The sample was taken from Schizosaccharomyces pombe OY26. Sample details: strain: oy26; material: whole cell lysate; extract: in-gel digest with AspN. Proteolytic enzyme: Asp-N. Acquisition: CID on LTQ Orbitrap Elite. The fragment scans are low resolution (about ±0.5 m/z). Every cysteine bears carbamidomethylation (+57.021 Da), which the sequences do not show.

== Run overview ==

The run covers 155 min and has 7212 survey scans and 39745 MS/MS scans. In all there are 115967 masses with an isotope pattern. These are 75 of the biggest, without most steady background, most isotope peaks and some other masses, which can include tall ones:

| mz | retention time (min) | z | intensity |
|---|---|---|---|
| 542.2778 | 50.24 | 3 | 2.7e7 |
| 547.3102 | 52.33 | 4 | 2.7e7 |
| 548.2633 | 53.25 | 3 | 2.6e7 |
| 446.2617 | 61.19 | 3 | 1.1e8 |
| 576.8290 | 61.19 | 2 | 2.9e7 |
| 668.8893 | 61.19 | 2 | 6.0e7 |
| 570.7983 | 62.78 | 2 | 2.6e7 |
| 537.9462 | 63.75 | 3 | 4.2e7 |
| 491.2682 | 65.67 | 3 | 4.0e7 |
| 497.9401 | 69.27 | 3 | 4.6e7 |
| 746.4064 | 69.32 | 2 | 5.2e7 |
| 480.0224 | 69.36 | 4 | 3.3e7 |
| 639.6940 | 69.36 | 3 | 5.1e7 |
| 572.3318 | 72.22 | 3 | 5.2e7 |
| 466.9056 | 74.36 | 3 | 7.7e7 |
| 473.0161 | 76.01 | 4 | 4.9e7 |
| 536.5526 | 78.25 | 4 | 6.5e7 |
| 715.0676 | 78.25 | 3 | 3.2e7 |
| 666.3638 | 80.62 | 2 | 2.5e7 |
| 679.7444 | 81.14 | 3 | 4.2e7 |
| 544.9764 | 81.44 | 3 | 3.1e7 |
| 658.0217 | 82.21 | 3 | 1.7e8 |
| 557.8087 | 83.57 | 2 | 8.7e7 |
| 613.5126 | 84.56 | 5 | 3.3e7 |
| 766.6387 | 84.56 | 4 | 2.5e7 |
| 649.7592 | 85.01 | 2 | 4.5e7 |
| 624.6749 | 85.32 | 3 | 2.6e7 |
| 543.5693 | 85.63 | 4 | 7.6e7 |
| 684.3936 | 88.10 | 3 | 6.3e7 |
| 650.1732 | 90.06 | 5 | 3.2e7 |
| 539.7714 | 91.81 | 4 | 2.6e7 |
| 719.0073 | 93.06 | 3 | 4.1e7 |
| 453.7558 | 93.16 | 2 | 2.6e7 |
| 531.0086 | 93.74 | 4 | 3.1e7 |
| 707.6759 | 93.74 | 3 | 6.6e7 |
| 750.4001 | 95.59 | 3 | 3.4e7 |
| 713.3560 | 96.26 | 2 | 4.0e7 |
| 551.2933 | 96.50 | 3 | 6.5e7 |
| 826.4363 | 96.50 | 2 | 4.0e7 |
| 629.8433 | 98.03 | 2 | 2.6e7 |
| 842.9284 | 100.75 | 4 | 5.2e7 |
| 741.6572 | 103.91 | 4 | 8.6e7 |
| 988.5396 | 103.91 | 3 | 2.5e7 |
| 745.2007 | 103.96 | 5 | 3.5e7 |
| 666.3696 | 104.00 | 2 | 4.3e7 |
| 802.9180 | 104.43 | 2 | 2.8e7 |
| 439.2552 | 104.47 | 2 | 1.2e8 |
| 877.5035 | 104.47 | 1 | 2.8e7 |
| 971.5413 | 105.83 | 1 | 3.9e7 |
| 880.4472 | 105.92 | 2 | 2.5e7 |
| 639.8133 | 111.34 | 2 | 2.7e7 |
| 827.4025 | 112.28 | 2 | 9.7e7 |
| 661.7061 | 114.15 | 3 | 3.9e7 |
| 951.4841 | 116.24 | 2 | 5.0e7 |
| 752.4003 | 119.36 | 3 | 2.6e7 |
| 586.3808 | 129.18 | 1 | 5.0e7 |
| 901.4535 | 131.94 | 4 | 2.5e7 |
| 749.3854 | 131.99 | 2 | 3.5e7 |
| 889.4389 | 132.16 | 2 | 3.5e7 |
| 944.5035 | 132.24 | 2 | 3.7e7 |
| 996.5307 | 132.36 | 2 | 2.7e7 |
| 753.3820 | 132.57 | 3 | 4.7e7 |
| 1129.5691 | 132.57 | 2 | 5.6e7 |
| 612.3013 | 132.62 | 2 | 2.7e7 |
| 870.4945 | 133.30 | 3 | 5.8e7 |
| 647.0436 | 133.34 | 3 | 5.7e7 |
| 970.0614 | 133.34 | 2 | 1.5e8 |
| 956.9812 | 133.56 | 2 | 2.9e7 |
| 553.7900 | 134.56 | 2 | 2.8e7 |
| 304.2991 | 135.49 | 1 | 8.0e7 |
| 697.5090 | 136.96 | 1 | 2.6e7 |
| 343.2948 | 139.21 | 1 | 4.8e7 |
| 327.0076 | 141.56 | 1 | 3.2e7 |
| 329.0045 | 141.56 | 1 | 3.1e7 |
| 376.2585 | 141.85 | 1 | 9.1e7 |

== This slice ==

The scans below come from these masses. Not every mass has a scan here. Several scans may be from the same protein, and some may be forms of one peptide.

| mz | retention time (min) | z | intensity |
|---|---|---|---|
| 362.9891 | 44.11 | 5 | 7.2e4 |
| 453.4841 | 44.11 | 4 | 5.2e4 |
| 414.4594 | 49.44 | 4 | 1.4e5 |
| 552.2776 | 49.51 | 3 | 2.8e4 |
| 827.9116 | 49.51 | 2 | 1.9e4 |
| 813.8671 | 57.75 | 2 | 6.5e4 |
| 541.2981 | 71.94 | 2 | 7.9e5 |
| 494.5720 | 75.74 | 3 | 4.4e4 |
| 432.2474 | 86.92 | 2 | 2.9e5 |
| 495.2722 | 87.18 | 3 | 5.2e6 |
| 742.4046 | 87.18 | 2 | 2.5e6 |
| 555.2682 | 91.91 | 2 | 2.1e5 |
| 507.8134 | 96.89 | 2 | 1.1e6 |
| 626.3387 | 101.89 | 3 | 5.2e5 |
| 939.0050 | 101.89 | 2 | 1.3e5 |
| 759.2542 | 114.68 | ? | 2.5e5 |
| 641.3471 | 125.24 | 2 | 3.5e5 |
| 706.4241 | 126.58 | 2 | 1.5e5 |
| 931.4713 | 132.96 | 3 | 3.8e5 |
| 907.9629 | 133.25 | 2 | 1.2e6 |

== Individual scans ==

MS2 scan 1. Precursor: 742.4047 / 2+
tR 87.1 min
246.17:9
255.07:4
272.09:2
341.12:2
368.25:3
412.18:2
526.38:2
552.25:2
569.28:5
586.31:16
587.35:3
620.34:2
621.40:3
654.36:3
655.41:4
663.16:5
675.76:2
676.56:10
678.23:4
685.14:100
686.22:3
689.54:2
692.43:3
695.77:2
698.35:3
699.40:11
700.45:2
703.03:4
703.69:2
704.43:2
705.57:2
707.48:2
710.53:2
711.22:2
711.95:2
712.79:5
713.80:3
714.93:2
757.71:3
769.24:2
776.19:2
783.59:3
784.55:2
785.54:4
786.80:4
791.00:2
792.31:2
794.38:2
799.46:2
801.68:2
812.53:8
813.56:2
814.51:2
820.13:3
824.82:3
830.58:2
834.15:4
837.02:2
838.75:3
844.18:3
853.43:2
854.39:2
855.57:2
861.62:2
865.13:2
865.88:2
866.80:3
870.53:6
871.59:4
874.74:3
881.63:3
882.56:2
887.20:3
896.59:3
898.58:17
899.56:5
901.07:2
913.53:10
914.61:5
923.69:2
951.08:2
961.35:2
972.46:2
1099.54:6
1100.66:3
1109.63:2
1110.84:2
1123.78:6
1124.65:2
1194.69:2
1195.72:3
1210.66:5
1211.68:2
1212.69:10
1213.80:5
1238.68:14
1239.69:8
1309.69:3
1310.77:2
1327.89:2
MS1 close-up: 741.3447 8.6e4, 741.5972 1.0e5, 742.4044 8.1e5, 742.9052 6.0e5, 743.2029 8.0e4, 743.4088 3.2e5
Sequence: DRLWTLLPNEAR
Assignment confidence: almost certain
From: Large ribosomal subunit protein uL15A (rpl2802, P36585)
Assigned peaks: {"246.17": "y2", "255.07": "b2-NH3", "272.09": "b2", "368.25": "b3-NH3", "569.28": "y5-NH3", "586.31": "y5", "587.35": "y5 isotope", "654.36": "b5-H2O", "685.14": "y11(2+)", "699.40": "y6", "700.45": "y6 isotope", "785.54": "b6", "794.38": "y7-H2O", "812.53": "y7", "813.56": "y7 isotope", "870.53": "a7", "896.59": "y8-NH3", "898.58": "b7", "899.56": "b7 isotope", "913.53": "y8", "914.61": "y8 isotope", "1099.54": "y9", "1100.66": "y9 isotope", "1109.63": "b9", "1194.69": "y10-H2O", "1195.72": "y10-NH3", "1210.66": "a10", "1212.69": "y10", "1213.80": "y10 isotope", "1238.68": "b10", "1239.69": "b10 isotope", "1309.69": "b11", "1310.77": "b11 isotope"}

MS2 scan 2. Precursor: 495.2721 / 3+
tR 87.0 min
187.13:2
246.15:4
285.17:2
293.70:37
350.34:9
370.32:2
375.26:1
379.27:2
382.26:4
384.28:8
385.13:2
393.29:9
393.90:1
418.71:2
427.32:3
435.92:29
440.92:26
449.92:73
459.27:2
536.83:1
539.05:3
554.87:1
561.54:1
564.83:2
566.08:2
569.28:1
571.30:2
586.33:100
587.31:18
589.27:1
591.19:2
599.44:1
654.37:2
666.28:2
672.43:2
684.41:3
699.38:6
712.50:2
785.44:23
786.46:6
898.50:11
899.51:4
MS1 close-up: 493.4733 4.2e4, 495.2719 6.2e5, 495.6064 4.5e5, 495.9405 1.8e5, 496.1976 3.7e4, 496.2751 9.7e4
The same neutral mass as scan 1, at another charge and at about the same time. Recurring here: that scan's b6, b7, y2, y5 and y6.
Sequence: DRLWTLLPNEAR
Assignment confidence: almost certain
From: Large ribosomal subunit protein uL15A (rpl2802, P36585)
Assigned peaks: {"246.15": "y2", "293.70": "y5(2+)", "350.34": "y6(2+)", "384.28": "b6-H2O(2+)", "393.29": "b6(2+)", "440.92": "b7-H2O(2+)", "449.92": "b7(2+)", "586.33": "y5", "587.31": "y5 isotope", "672.43": "b5", "699.38": "y6", "785.44": "b6", "786.46": "b6 isotope", "898.50": "b7", "899.51": "b7 isotope"}

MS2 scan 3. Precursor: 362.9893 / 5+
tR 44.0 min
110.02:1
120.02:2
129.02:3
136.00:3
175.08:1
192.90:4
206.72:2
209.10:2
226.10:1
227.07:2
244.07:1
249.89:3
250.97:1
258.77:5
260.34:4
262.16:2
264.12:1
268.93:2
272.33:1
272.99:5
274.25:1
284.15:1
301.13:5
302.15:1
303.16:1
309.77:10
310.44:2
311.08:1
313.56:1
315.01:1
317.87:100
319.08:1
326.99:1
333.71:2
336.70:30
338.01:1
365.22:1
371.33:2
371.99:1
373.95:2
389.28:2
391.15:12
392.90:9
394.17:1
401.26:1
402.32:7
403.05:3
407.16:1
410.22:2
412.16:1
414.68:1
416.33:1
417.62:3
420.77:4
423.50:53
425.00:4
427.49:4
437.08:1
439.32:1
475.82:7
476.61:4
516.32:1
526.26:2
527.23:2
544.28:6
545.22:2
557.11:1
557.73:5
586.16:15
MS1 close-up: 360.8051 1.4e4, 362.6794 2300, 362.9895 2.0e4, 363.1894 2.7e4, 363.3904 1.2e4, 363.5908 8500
Sequence: DKYHPGYFGKVGMRR
Assignment confidence: almost certain
From: Large ribosomal subunit protein uL15A (rpl2802, P36585) (or a close relative)
Assigned peaks: {"136.00": "imm(Y)", "309.77": "y5(2+)", "317.87": "y8(3+)", "391.15": "y10(3+)", "392.90": "b10-H2O(3+) or b10-NH3(3+)", "402.32": "y7(2+)", "423.50": "y11(3+)", "475.82": "y8(2+)", "544.28": "b4", "545.22": "b4 isotope", "586.16": "y10(2+)"}

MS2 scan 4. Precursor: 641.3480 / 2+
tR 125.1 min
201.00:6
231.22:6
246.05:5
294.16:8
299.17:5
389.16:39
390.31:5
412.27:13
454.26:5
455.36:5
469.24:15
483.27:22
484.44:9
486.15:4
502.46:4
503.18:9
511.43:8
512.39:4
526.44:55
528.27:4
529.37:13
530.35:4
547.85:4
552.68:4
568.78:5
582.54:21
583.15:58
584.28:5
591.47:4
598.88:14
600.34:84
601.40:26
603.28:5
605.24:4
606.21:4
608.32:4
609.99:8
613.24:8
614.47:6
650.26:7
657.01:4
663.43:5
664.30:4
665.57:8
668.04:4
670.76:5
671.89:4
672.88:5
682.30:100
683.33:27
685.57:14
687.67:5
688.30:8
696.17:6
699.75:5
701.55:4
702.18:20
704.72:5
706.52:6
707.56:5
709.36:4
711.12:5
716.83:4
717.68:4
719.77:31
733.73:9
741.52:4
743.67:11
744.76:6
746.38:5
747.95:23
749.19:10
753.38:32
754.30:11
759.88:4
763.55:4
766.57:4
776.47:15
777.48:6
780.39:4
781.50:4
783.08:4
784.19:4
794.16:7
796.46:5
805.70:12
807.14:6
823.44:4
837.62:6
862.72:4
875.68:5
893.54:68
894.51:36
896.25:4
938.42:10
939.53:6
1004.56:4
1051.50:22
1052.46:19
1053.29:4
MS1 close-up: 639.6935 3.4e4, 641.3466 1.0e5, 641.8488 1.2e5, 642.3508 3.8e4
Sequence: DICPPVAGQLLV
Assignment confidence: almost certain
From: Putative alanine aminotransferase (alt1, Q10334)
Assigned peaks: {"231.22": "y2", "389.16": "b3", "390.31": "b3 isotope", "454.26": "y4-H2O", "486.15": "b4", "529.37": "y5", "530.35": "y5 isotope", "583.15": "b5", "584.28": "b5 isotope", "600.34": "y6", "601.40": "y6 isotope", "682.30": "b6", "683.33": "b6 isotope", "753.38": "b7", "754.30": "b7 isotope", "796.46": "y8", "893.54": "y9", "894.51": "y9 isotope", "938.42": "b9", "939.53": "b9 isotope", "1051.50": "b10"}

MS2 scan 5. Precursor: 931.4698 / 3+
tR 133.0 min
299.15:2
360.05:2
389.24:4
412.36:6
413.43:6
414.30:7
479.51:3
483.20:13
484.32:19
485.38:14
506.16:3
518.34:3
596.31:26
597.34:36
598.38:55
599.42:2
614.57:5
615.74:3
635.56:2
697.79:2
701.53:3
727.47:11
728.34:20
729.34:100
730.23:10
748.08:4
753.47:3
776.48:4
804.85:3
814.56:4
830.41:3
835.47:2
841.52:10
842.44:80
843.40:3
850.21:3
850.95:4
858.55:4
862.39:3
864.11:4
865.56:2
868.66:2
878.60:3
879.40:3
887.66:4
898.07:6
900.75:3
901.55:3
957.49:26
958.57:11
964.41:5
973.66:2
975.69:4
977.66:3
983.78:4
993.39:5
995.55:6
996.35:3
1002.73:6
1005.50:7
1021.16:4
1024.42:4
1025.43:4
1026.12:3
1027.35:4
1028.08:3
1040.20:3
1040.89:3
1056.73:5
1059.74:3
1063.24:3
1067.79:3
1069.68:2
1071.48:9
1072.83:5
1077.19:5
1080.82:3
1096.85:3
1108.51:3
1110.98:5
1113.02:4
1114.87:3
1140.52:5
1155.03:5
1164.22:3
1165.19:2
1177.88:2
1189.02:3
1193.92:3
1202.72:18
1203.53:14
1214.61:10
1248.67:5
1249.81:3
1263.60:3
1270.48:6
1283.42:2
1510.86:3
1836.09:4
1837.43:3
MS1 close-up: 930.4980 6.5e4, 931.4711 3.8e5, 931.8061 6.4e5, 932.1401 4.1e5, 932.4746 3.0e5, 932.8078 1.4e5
Sequence: unassigned

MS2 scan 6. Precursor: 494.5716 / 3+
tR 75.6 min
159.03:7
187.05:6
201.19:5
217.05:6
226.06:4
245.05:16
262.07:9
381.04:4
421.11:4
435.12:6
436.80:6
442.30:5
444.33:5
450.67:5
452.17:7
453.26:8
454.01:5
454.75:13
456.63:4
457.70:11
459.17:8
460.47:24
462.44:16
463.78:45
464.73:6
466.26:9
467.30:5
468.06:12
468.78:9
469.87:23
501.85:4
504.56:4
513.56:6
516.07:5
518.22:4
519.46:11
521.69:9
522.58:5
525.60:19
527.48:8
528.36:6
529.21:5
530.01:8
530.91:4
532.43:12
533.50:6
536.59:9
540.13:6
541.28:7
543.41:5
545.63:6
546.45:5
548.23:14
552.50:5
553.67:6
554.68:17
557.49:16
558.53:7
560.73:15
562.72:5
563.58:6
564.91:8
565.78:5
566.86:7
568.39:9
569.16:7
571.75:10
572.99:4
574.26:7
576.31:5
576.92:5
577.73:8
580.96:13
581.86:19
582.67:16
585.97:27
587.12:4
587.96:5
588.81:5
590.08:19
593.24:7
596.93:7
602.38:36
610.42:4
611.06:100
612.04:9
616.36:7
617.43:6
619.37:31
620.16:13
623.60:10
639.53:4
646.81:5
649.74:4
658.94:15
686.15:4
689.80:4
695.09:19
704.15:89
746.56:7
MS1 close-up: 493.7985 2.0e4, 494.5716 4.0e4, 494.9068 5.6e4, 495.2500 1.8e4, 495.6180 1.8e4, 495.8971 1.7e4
Sequence: DETSRKNFELWG
Assignment confidence: almost certain
From: 20S-pre-rRNA D-site endonuclease nob1 (nob1, Q9UTK0)
Assigned peaks: {"159.03": "imm(W)", "245.05": "b2", "262.07": "y2", "525.60": "y8(2+)", "611.06": "b10(2+)", "619.37": "y10(2+)", "704.15": "b11(2+)"}

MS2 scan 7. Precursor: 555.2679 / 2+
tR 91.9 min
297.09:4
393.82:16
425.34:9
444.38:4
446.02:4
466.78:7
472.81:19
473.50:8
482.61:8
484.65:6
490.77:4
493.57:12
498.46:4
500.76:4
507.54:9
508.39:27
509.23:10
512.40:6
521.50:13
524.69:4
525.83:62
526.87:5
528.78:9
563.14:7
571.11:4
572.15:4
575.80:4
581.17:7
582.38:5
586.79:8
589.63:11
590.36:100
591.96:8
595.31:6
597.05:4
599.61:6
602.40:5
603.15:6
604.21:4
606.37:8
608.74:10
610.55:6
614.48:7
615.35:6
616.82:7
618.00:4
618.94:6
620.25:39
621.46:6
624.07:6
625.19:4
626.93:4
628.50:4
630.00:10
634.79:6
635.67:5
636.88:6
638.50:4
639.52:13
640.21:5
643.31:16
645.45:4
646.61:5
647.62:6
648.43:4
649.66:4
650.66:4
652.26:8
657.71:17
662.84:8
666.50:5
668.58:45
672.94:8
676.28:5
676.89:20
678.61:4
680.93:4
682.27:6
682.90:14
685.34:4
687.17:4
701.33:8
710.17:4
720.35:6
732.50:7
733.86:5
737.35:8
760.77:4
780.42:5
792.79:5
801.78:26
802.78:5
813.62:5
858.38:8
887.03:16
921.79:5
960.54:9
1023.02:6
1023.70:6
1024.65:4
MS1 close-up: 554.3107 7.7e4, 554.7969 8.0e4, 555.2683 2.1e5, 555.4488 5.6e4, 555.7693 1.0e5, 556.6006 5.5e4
Sequence: no reliable match

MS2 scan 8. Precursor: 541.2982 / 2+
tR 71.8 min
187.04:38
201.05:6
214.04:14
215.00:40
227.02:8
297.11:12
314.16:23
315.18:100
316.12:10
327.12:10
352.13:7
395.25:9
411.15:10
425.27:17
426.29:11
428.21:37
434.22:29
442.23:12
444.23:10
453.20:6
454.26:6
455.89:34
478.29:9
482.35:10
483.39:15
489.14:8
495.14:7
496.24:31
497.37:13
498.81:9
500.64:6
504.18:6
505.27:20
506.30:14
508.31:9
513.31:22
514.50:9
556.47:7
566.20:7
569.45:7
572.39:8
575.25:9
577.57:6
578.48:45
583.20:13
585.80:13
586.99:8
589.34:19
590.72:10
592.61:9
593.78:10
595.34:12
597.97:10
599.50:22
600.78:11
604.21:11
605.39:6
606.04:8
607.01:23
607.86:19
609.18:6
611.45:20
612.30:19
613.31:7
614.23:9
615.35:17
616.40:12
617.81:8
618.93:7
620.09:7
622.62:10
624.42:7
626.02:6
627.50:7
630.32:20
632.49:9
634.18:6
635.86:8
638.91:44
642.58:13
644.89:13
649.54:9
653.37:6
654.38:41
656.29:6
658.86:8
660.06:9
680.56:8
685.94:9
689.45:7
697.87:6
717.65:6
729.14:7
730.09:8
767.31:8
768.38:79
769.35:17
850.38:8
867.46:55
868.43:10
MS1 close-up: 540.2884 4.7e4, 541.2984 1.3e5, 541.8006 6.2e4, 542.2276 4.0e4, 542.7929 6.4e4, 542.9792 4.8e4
Sequence: DVVNIPEPAK
Assignment confidence: almost certain
From: Putative alanine aminotransferase (alt1, Q10334)
Assigned peaks: {"187.04": "a2", "201.05": "y2-NH3", "215.00": "b2", "314.16": "b3", "315.18": "y3", "411.15": "b4-NH3", "428.21": "b4", "434.22": "y8(2+)", "444.23": "y4", "654.38": "y6", "767.31": "b7", "768.38": "y7", "769.35": "y7 isotope", "850.38": "y8-NH3", "867.46": "y8", "868.43": "y8 isotope"}

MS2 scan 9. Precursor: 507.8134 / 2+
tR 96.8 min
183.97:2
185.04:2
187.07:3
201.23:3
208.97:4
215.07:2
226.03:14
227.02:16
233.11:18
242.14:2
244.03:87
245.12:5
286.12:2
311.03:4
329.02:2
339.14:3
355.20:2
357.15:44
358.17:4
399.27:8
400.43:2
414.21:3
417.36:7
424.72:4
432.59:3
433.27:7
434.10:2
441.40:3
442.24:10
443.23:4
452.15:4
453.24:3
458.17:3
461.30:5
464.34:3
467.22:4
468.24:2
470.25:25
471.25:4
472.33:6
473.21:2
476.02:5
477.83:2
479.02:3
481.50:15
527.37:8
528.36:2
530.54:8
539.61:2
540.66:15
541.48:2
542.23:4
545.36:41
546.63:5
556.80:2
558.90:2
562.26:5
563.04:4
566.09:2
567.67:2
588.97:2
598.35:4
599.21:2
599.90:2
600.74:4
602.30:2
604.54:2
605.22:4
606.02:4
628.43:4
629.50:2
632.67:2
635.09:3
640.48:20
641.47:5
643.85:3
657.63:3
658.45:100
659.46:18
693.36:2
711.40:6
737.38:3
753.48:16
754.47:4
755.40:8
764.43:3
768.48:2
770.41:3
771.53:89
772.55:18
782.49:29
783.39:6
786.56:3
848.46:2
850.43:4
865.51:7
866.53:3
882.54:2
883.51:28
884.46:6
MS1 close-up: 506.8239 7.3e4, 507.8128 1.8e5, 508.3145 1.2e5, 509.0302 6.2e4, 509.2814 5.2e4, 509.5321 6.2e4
Sequence: DQILKLATI
Assignment confidence: almost certain
From: Putative alanine aminotransferase (alt1, Q10334)
Assigned peaks: {"226.03": "b2-H2O", "227.02": "b2-NH3", "233.11": "y2", "244.03": "b2", "339.14": "b3-H2O", "357.15": "b3", "358.17": "b3 isotope", "399.27": "y4-H2O", "400.43": "y4-H2O isotope", "417.36": "y4", "442.24": "a4 or b8(2+)", "470.25": "b4", "471.25": "b4 isotope", "527.37": "y5-H2O", "545.36": "y5", "598.35": "b5", "640.48": "y6-H2O", "658.45": "y6", "659.46": "y6 isotope", "711.40": "b6", "753.48": "y7-H2O", "764.43": "b7-H2O", "771.53": "y7", "772.55": "y7 isotope", "782.49": "b7", "783.39": "b7 isotope", "865.51": "b8-H2O", "883.51": "b8", "884.46": "b8 isotope"}

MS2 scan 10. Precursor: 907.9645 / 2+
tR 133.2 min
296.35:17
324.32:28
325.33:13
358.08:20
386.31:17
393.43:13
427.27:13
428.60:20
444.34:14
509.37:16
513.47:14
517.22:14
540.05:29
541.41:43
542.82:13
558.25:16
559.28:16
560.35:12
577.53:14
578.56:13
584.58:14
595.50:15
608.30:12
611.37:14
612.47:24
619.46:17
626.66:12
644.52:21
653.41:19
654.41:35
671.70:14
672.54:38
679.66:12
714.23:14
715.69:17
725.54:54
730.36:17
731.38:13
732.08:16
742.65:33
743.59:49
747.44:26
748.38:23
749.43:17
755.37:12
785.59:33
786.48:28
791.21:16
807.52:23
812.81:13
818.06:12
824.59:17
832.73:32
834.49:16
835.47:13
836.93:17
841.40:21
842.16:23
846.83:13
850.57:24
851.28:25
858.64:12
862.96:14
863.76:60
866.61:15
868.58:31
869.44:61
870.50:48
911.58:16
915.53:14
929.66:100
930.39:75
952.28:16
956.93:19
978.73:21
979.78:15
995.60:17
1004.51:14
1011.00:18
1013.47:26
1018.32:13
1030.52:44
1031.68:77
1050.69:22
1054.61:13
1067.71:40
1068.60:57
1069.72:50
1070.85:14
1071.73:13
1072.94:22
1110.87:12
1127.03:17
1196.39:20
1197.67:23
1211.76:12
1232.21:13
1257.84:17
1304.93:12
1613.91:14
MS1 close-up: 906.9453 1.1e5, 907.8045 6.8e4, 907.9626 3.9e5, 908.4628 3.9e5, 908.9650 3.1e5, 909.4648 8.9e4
Sequence: DQFN[+0.9840]LEPNLALNIEIA
Assignment confidence: about even
Also possible: DQ[+0.9840]FNLEPNLALNIEIA (less likely)
Too few site-determining ions to place the modification firmly.
From: Probable ADP-ribosylation factor-binding protein C1F3.05 (SPAC1F3.05, Q10410), if the peptide is right
Assigned peaks (best match): {"619.46": "b5", "672.54": "y6", "730.36": "b6-H2O", "743.59": "y7", "1050.69": "y10-NH3", "1054.61": "b9-H2O", "1067.71": "y10"}

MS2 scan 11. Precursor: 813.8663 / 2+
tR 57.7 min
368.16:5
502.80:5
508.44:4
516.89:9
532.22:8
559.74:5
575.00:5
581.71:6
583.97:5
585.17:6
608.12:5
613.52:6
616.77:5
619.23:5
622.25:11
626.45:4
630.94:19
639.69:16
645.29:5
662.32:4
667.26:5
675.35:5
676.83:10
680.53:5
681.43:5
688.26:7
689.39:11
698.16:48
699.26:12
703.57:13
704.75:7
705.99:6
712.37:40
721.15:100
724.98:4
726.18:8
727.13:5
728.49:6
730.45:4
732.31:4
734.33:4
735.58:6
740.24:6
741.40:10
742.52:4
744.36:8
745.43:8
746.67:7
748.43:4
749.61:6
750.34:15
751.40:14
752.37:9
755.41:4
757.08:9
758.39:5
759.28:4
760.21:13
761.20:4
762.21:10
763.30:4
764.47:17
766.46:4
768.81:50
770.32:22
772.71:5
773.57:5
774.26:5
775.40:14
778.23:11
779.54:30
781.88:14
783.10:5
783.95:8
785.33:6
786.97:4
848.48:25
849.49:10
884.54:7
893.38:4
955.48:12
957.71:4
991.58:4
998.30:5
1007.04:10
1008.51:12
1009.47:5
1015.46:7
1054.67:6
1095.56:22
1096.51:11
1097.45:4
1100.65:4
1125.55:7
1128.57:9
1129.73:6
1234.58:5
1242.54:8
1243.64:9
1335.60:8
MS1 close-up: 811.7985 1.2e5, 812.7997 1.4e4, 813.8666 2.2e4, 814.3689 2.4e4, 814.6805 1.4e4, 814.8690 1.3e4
Sequence: not identified

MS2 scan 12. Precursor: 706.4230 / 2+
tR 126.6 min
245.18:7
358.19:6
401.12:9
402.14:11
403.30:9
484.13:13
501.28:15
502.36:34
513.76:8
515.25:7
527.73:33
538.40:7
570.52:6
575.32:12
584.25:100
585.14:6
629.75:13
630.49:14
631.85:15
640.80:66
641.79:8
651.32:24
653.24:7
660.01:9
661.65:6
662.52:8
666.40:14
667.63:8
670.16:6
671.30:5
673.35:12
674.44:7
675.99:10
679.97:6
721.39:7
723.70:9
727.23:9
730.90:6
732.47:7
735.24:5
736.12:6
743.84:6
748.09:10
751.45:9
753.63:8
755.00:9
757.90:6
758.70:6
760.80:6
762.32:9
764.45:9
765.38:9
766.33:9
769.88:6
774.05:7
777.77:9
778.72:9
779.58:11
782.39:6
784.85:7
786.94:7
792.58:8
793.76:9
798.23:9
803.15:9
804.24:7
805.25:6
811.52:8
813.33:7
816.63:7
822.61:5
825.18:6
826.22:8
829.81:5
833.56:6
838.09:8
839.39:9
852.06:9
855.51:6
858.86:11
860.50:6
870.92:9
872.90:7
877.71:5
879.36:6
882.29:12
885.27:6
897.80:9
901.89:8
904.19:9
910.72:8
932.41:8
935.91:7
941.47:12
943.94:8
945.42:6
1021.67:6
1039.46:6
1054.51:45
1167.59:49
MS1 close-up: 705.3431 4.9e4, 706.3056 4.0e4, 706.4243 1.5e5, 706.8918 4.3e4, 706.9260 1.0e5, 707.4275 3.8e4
Sequence: DSVSIKPDVILLL
Assignment confidence: almost certain
From: Protein transport protein sec23-2 (sec232, O94672)
Assigned peaks: {"245.18": "y2", "358.19": "y3", "484.13": "b5-H2O", "502.36": "b5", "527.73": "b10(2+)", "570.52": "y5", "584.25": "b11(2+)", "630.49": "b6", "640.80": "b12(2+)", "727.23": "b7", "764.45": "y7-H2O", "782.39": "y7", "910.72": "y8", "941.47": "b9", "1054.51": "b10", "1167.59": "b11"}

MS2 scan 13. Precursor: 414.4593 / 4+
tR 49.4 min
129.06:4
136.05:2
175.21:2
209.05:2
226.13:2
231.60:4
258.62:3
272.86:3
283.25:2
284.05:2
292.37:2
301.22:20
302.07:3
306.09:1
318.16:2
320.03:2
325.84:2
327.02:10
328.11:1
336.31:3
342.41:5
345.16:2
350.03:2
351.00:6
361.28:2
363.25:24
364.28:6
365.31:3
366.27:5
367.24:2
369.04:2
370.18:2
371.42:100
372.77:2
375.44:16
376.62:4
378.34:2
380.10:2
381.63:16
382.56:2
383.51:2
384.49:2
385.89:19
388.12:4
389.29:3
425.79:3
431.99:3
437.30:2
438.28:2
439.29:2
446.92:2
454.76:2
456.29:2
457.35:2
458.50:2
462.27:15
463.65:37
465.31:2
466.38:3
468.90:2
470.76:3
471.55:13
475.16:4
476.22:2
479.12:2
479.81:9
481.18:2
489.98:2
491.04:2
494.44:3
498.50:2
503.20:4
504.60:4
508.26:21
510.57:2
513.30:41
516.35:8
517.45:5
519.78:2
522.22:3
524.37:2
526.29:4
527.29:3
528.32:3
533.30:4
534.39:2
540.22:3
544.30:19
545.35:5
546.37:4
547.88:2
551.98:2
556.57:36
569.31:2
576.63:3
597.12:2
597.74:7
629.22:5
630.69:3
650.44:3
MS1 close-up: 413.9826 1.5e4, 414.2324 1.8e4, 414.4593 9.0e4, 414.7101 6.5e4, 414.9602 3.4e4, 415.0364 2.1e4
Against scan 3, the neutral mass is about 156.10 Da lighter. The peaks in common include that scan's b4. Shifted by that mass, divided by the ion's charge: scan 3's y10(2+) to 508.26 (y9(2+) here), y11(3+) to 371.42 (y10(3+) here).
Sequence: DKYHPGYFGKVGMR
Assignment confidence: almost certain
From: Large ribosomal subunit protein uL15A (rpl2802, P36585) (or a close relative)
Assigned peaks: {"363.25": "y3", "364.28": "y3 isotope", "371.42": "y10(3+)", "462.27": "y4", "471.55": "y12(3+)", "508.26": "y9(2+)", "544.30": "b4", "545.35": "b4 isotope", "556.57": "y10(2+)"}

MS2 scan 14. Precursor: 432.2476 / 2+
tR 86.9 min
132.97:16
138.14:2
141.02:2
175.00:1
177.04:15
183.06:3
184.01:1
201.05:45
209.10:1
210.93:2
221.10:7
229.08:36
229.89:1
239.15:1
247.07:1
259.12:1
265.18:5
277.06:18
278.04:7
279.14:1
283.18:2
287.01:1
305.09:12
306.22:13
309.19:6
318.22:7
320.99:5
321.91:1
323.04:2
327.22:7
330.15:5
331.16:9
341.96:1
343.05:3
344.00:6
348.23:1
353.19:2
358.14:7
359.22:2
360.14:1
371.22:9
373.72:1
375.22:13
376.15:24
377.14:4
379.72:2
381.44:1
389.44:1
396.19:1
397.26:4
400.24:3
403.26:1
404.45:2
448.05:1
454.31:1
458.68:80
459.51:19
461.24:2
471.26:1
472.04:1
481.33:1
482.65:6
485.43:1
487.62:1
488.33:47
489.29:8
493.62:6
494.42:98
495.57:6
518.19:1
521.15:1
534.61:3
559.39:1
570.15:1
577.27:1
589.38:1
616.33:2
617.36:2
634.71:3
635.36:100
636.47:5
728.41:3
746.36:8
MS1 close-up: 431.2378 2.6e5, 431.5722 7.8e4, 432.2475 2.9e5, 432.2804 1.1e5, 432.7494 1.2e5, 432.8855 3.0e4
Sequence: DLFIKEV
Assignment confidence: highly likely
Also possible: DLFLKEV (less likely)
These differ only by I and L, which have the same mass.
From: Putative alanine aminotransferase (alt1, Q10334) (or a close relative)
Assigned peaks (best match): {"201.05": "a2", "229.08": "b2", "318.22": "y5(2+)", "375.22": "y3", "376.15": "b3", "377.14": "b3 isotope", "488.33": "y4", "489.29": "b4", "635.36": "y5", "636.47": "y5 isotope", "728.41": "b6-H2O", "746.36": "b6"}

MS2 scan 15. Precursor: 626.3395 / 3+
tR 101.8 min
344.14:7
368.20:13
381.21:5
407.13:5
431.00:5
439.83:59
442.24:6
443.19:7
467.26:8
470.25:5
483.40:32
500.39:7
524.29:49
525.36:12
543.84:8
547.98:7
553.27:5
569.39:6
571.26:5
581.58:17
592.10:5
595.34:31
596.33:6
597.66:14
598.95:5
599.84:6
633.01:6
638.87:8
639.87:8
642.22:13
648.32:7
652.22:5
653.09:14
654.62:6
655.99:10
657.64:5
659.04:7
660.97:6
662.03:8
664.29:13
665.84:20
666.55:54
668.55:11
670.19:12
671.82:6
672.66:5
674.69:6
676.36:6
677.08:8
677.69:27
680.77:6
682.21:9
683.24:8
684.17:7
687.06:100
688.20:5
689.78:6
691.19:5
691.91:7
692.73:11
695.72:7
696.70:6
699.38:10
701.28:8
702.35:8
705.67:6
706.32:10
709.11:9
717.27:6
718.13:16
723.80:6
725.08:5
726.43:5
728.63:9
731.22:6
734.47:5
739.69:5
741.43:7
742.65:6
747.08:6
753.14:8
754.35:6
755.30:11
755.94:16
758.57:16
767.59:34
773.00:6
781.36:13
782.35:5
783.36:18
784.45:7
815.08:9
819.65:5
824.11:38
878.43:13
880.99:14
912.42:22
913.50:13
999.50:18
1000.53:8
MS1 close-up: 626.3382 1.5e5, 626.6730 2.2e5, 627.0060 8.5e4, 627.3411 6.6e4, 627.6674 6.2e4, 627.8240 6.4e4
Sequence: DDIVKVIESPDAAGVHIV
Assignment confidence: almost certain
From: Probable 3-mercaptopyruvate sulfurtransferase (tum1, Q9USJ1)
Assigned peaks: {"344.14": "b3", "368.20": "y3", "439.83": "y9(2+)", "443.19": "b4", "467.26": "y4", "483.40": "y10(2+)", "524.29": "y5", "525.36": "y5 isotope", "553.27": "b5-H2O", "571.26": "b5", "595.34": "y6", "596.33": "y6 isotope", "648.32": "y7-H2O", "666.55": "y7", "706.32": "b14(2+)", "718.13": "y14(2+)", "755.30": "b15(2+)", "767.59": "y15(2+)", "781.36": "y8", "782.35": "y8 isotope", "783.36": "b7", "784.45": "b7 isotope", "815.08": "b16-H2O(2+) or y16-H2O(2+)", "824.11": "y16(2+) or b16(2+)", "878.43": "y9", "912.42": "b8", "913.50": "b8 isotope", "999.50": "b9", "1000.53": "b9 isotope"}

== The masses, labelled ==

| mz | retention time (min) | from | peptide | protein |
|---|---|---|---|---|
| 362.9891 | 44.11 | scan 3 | DKYHPGYFGKVGMRR | rpl2802 (or a close relative) |
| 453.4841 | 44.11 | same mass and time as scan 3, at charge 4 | DKYHPGYFGKVGMRR | rpl2802 (or a close relative) |
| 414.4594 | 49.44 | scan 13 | DKYHPGYFGKVGMR | rpl2802 (or a close relative) |
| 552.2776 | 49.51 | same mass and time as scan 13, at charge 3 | DKYHPGYFGKVGMR | rpl2802 (or a close relative) |
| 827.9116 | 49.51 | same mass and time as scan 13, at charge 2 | DKYHPGYFGKVGMR | rpl2802 (or a close relative) |
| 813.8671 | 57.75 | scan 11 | unknown | - |
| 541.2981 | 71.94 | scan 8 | DVVNIPEPAK | alt1 |
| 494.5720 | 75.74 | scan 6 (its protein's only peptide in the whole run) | DETSRKNFELWG | nob1 (rests on one peptide) |
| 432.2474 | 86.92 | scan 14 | DLFIKEV | alt1 (or a close relative) |
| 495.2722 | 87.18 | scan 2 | DRLWTLLPNEAR | rpl2802 |
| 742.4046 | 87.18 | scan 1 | DRLWTLLPNEAR | rpl2802 |
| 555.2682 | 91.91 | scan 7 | unknown | - |
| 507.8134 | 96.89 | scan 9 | DQILKLATI | alt1 |
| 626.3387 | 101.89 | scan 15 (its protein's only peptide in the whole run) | DDIVKVIESPDAAGVHIV | tum1 (rests on one peptide) |
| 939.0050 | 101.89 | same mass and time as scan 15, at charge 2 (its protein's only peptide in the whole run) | DDIVKVIESPDAAGVHIV | tum1 (rests on one peptide) |
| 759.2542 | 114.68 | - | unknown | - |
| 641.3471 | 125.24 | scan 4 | DICPPVAGQLLV | alt1 |
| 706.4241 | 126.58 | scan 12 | DSVSIKPDVILLL | sec232 |
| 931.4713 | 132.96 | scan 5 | unknown | - |
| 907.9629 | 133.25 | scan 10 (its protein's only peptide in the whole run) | DQFN[+0.9840]LEPNLALNIEIA (only a guess) | SPAC1F3.05, if the peptide is right (rests on one peptide) |

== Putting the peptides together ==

- Scans 1, 2, 3 and 13: 3 peptides of Large ribosomal subunit protein uL15A (rpl2802, P36585). These scans cover residues 46-60 and 76-87 of its 148 residues. 2 of the peptides could also come from a close relative.
- Scans 4, 8, 9 and 14: 4 peptides of Putative alanine aminotransferase (alt1, Q10334). These scans cover residues 325-355 and 370-376 of its 490 residues. 1 of the peptides could also come from a close relative.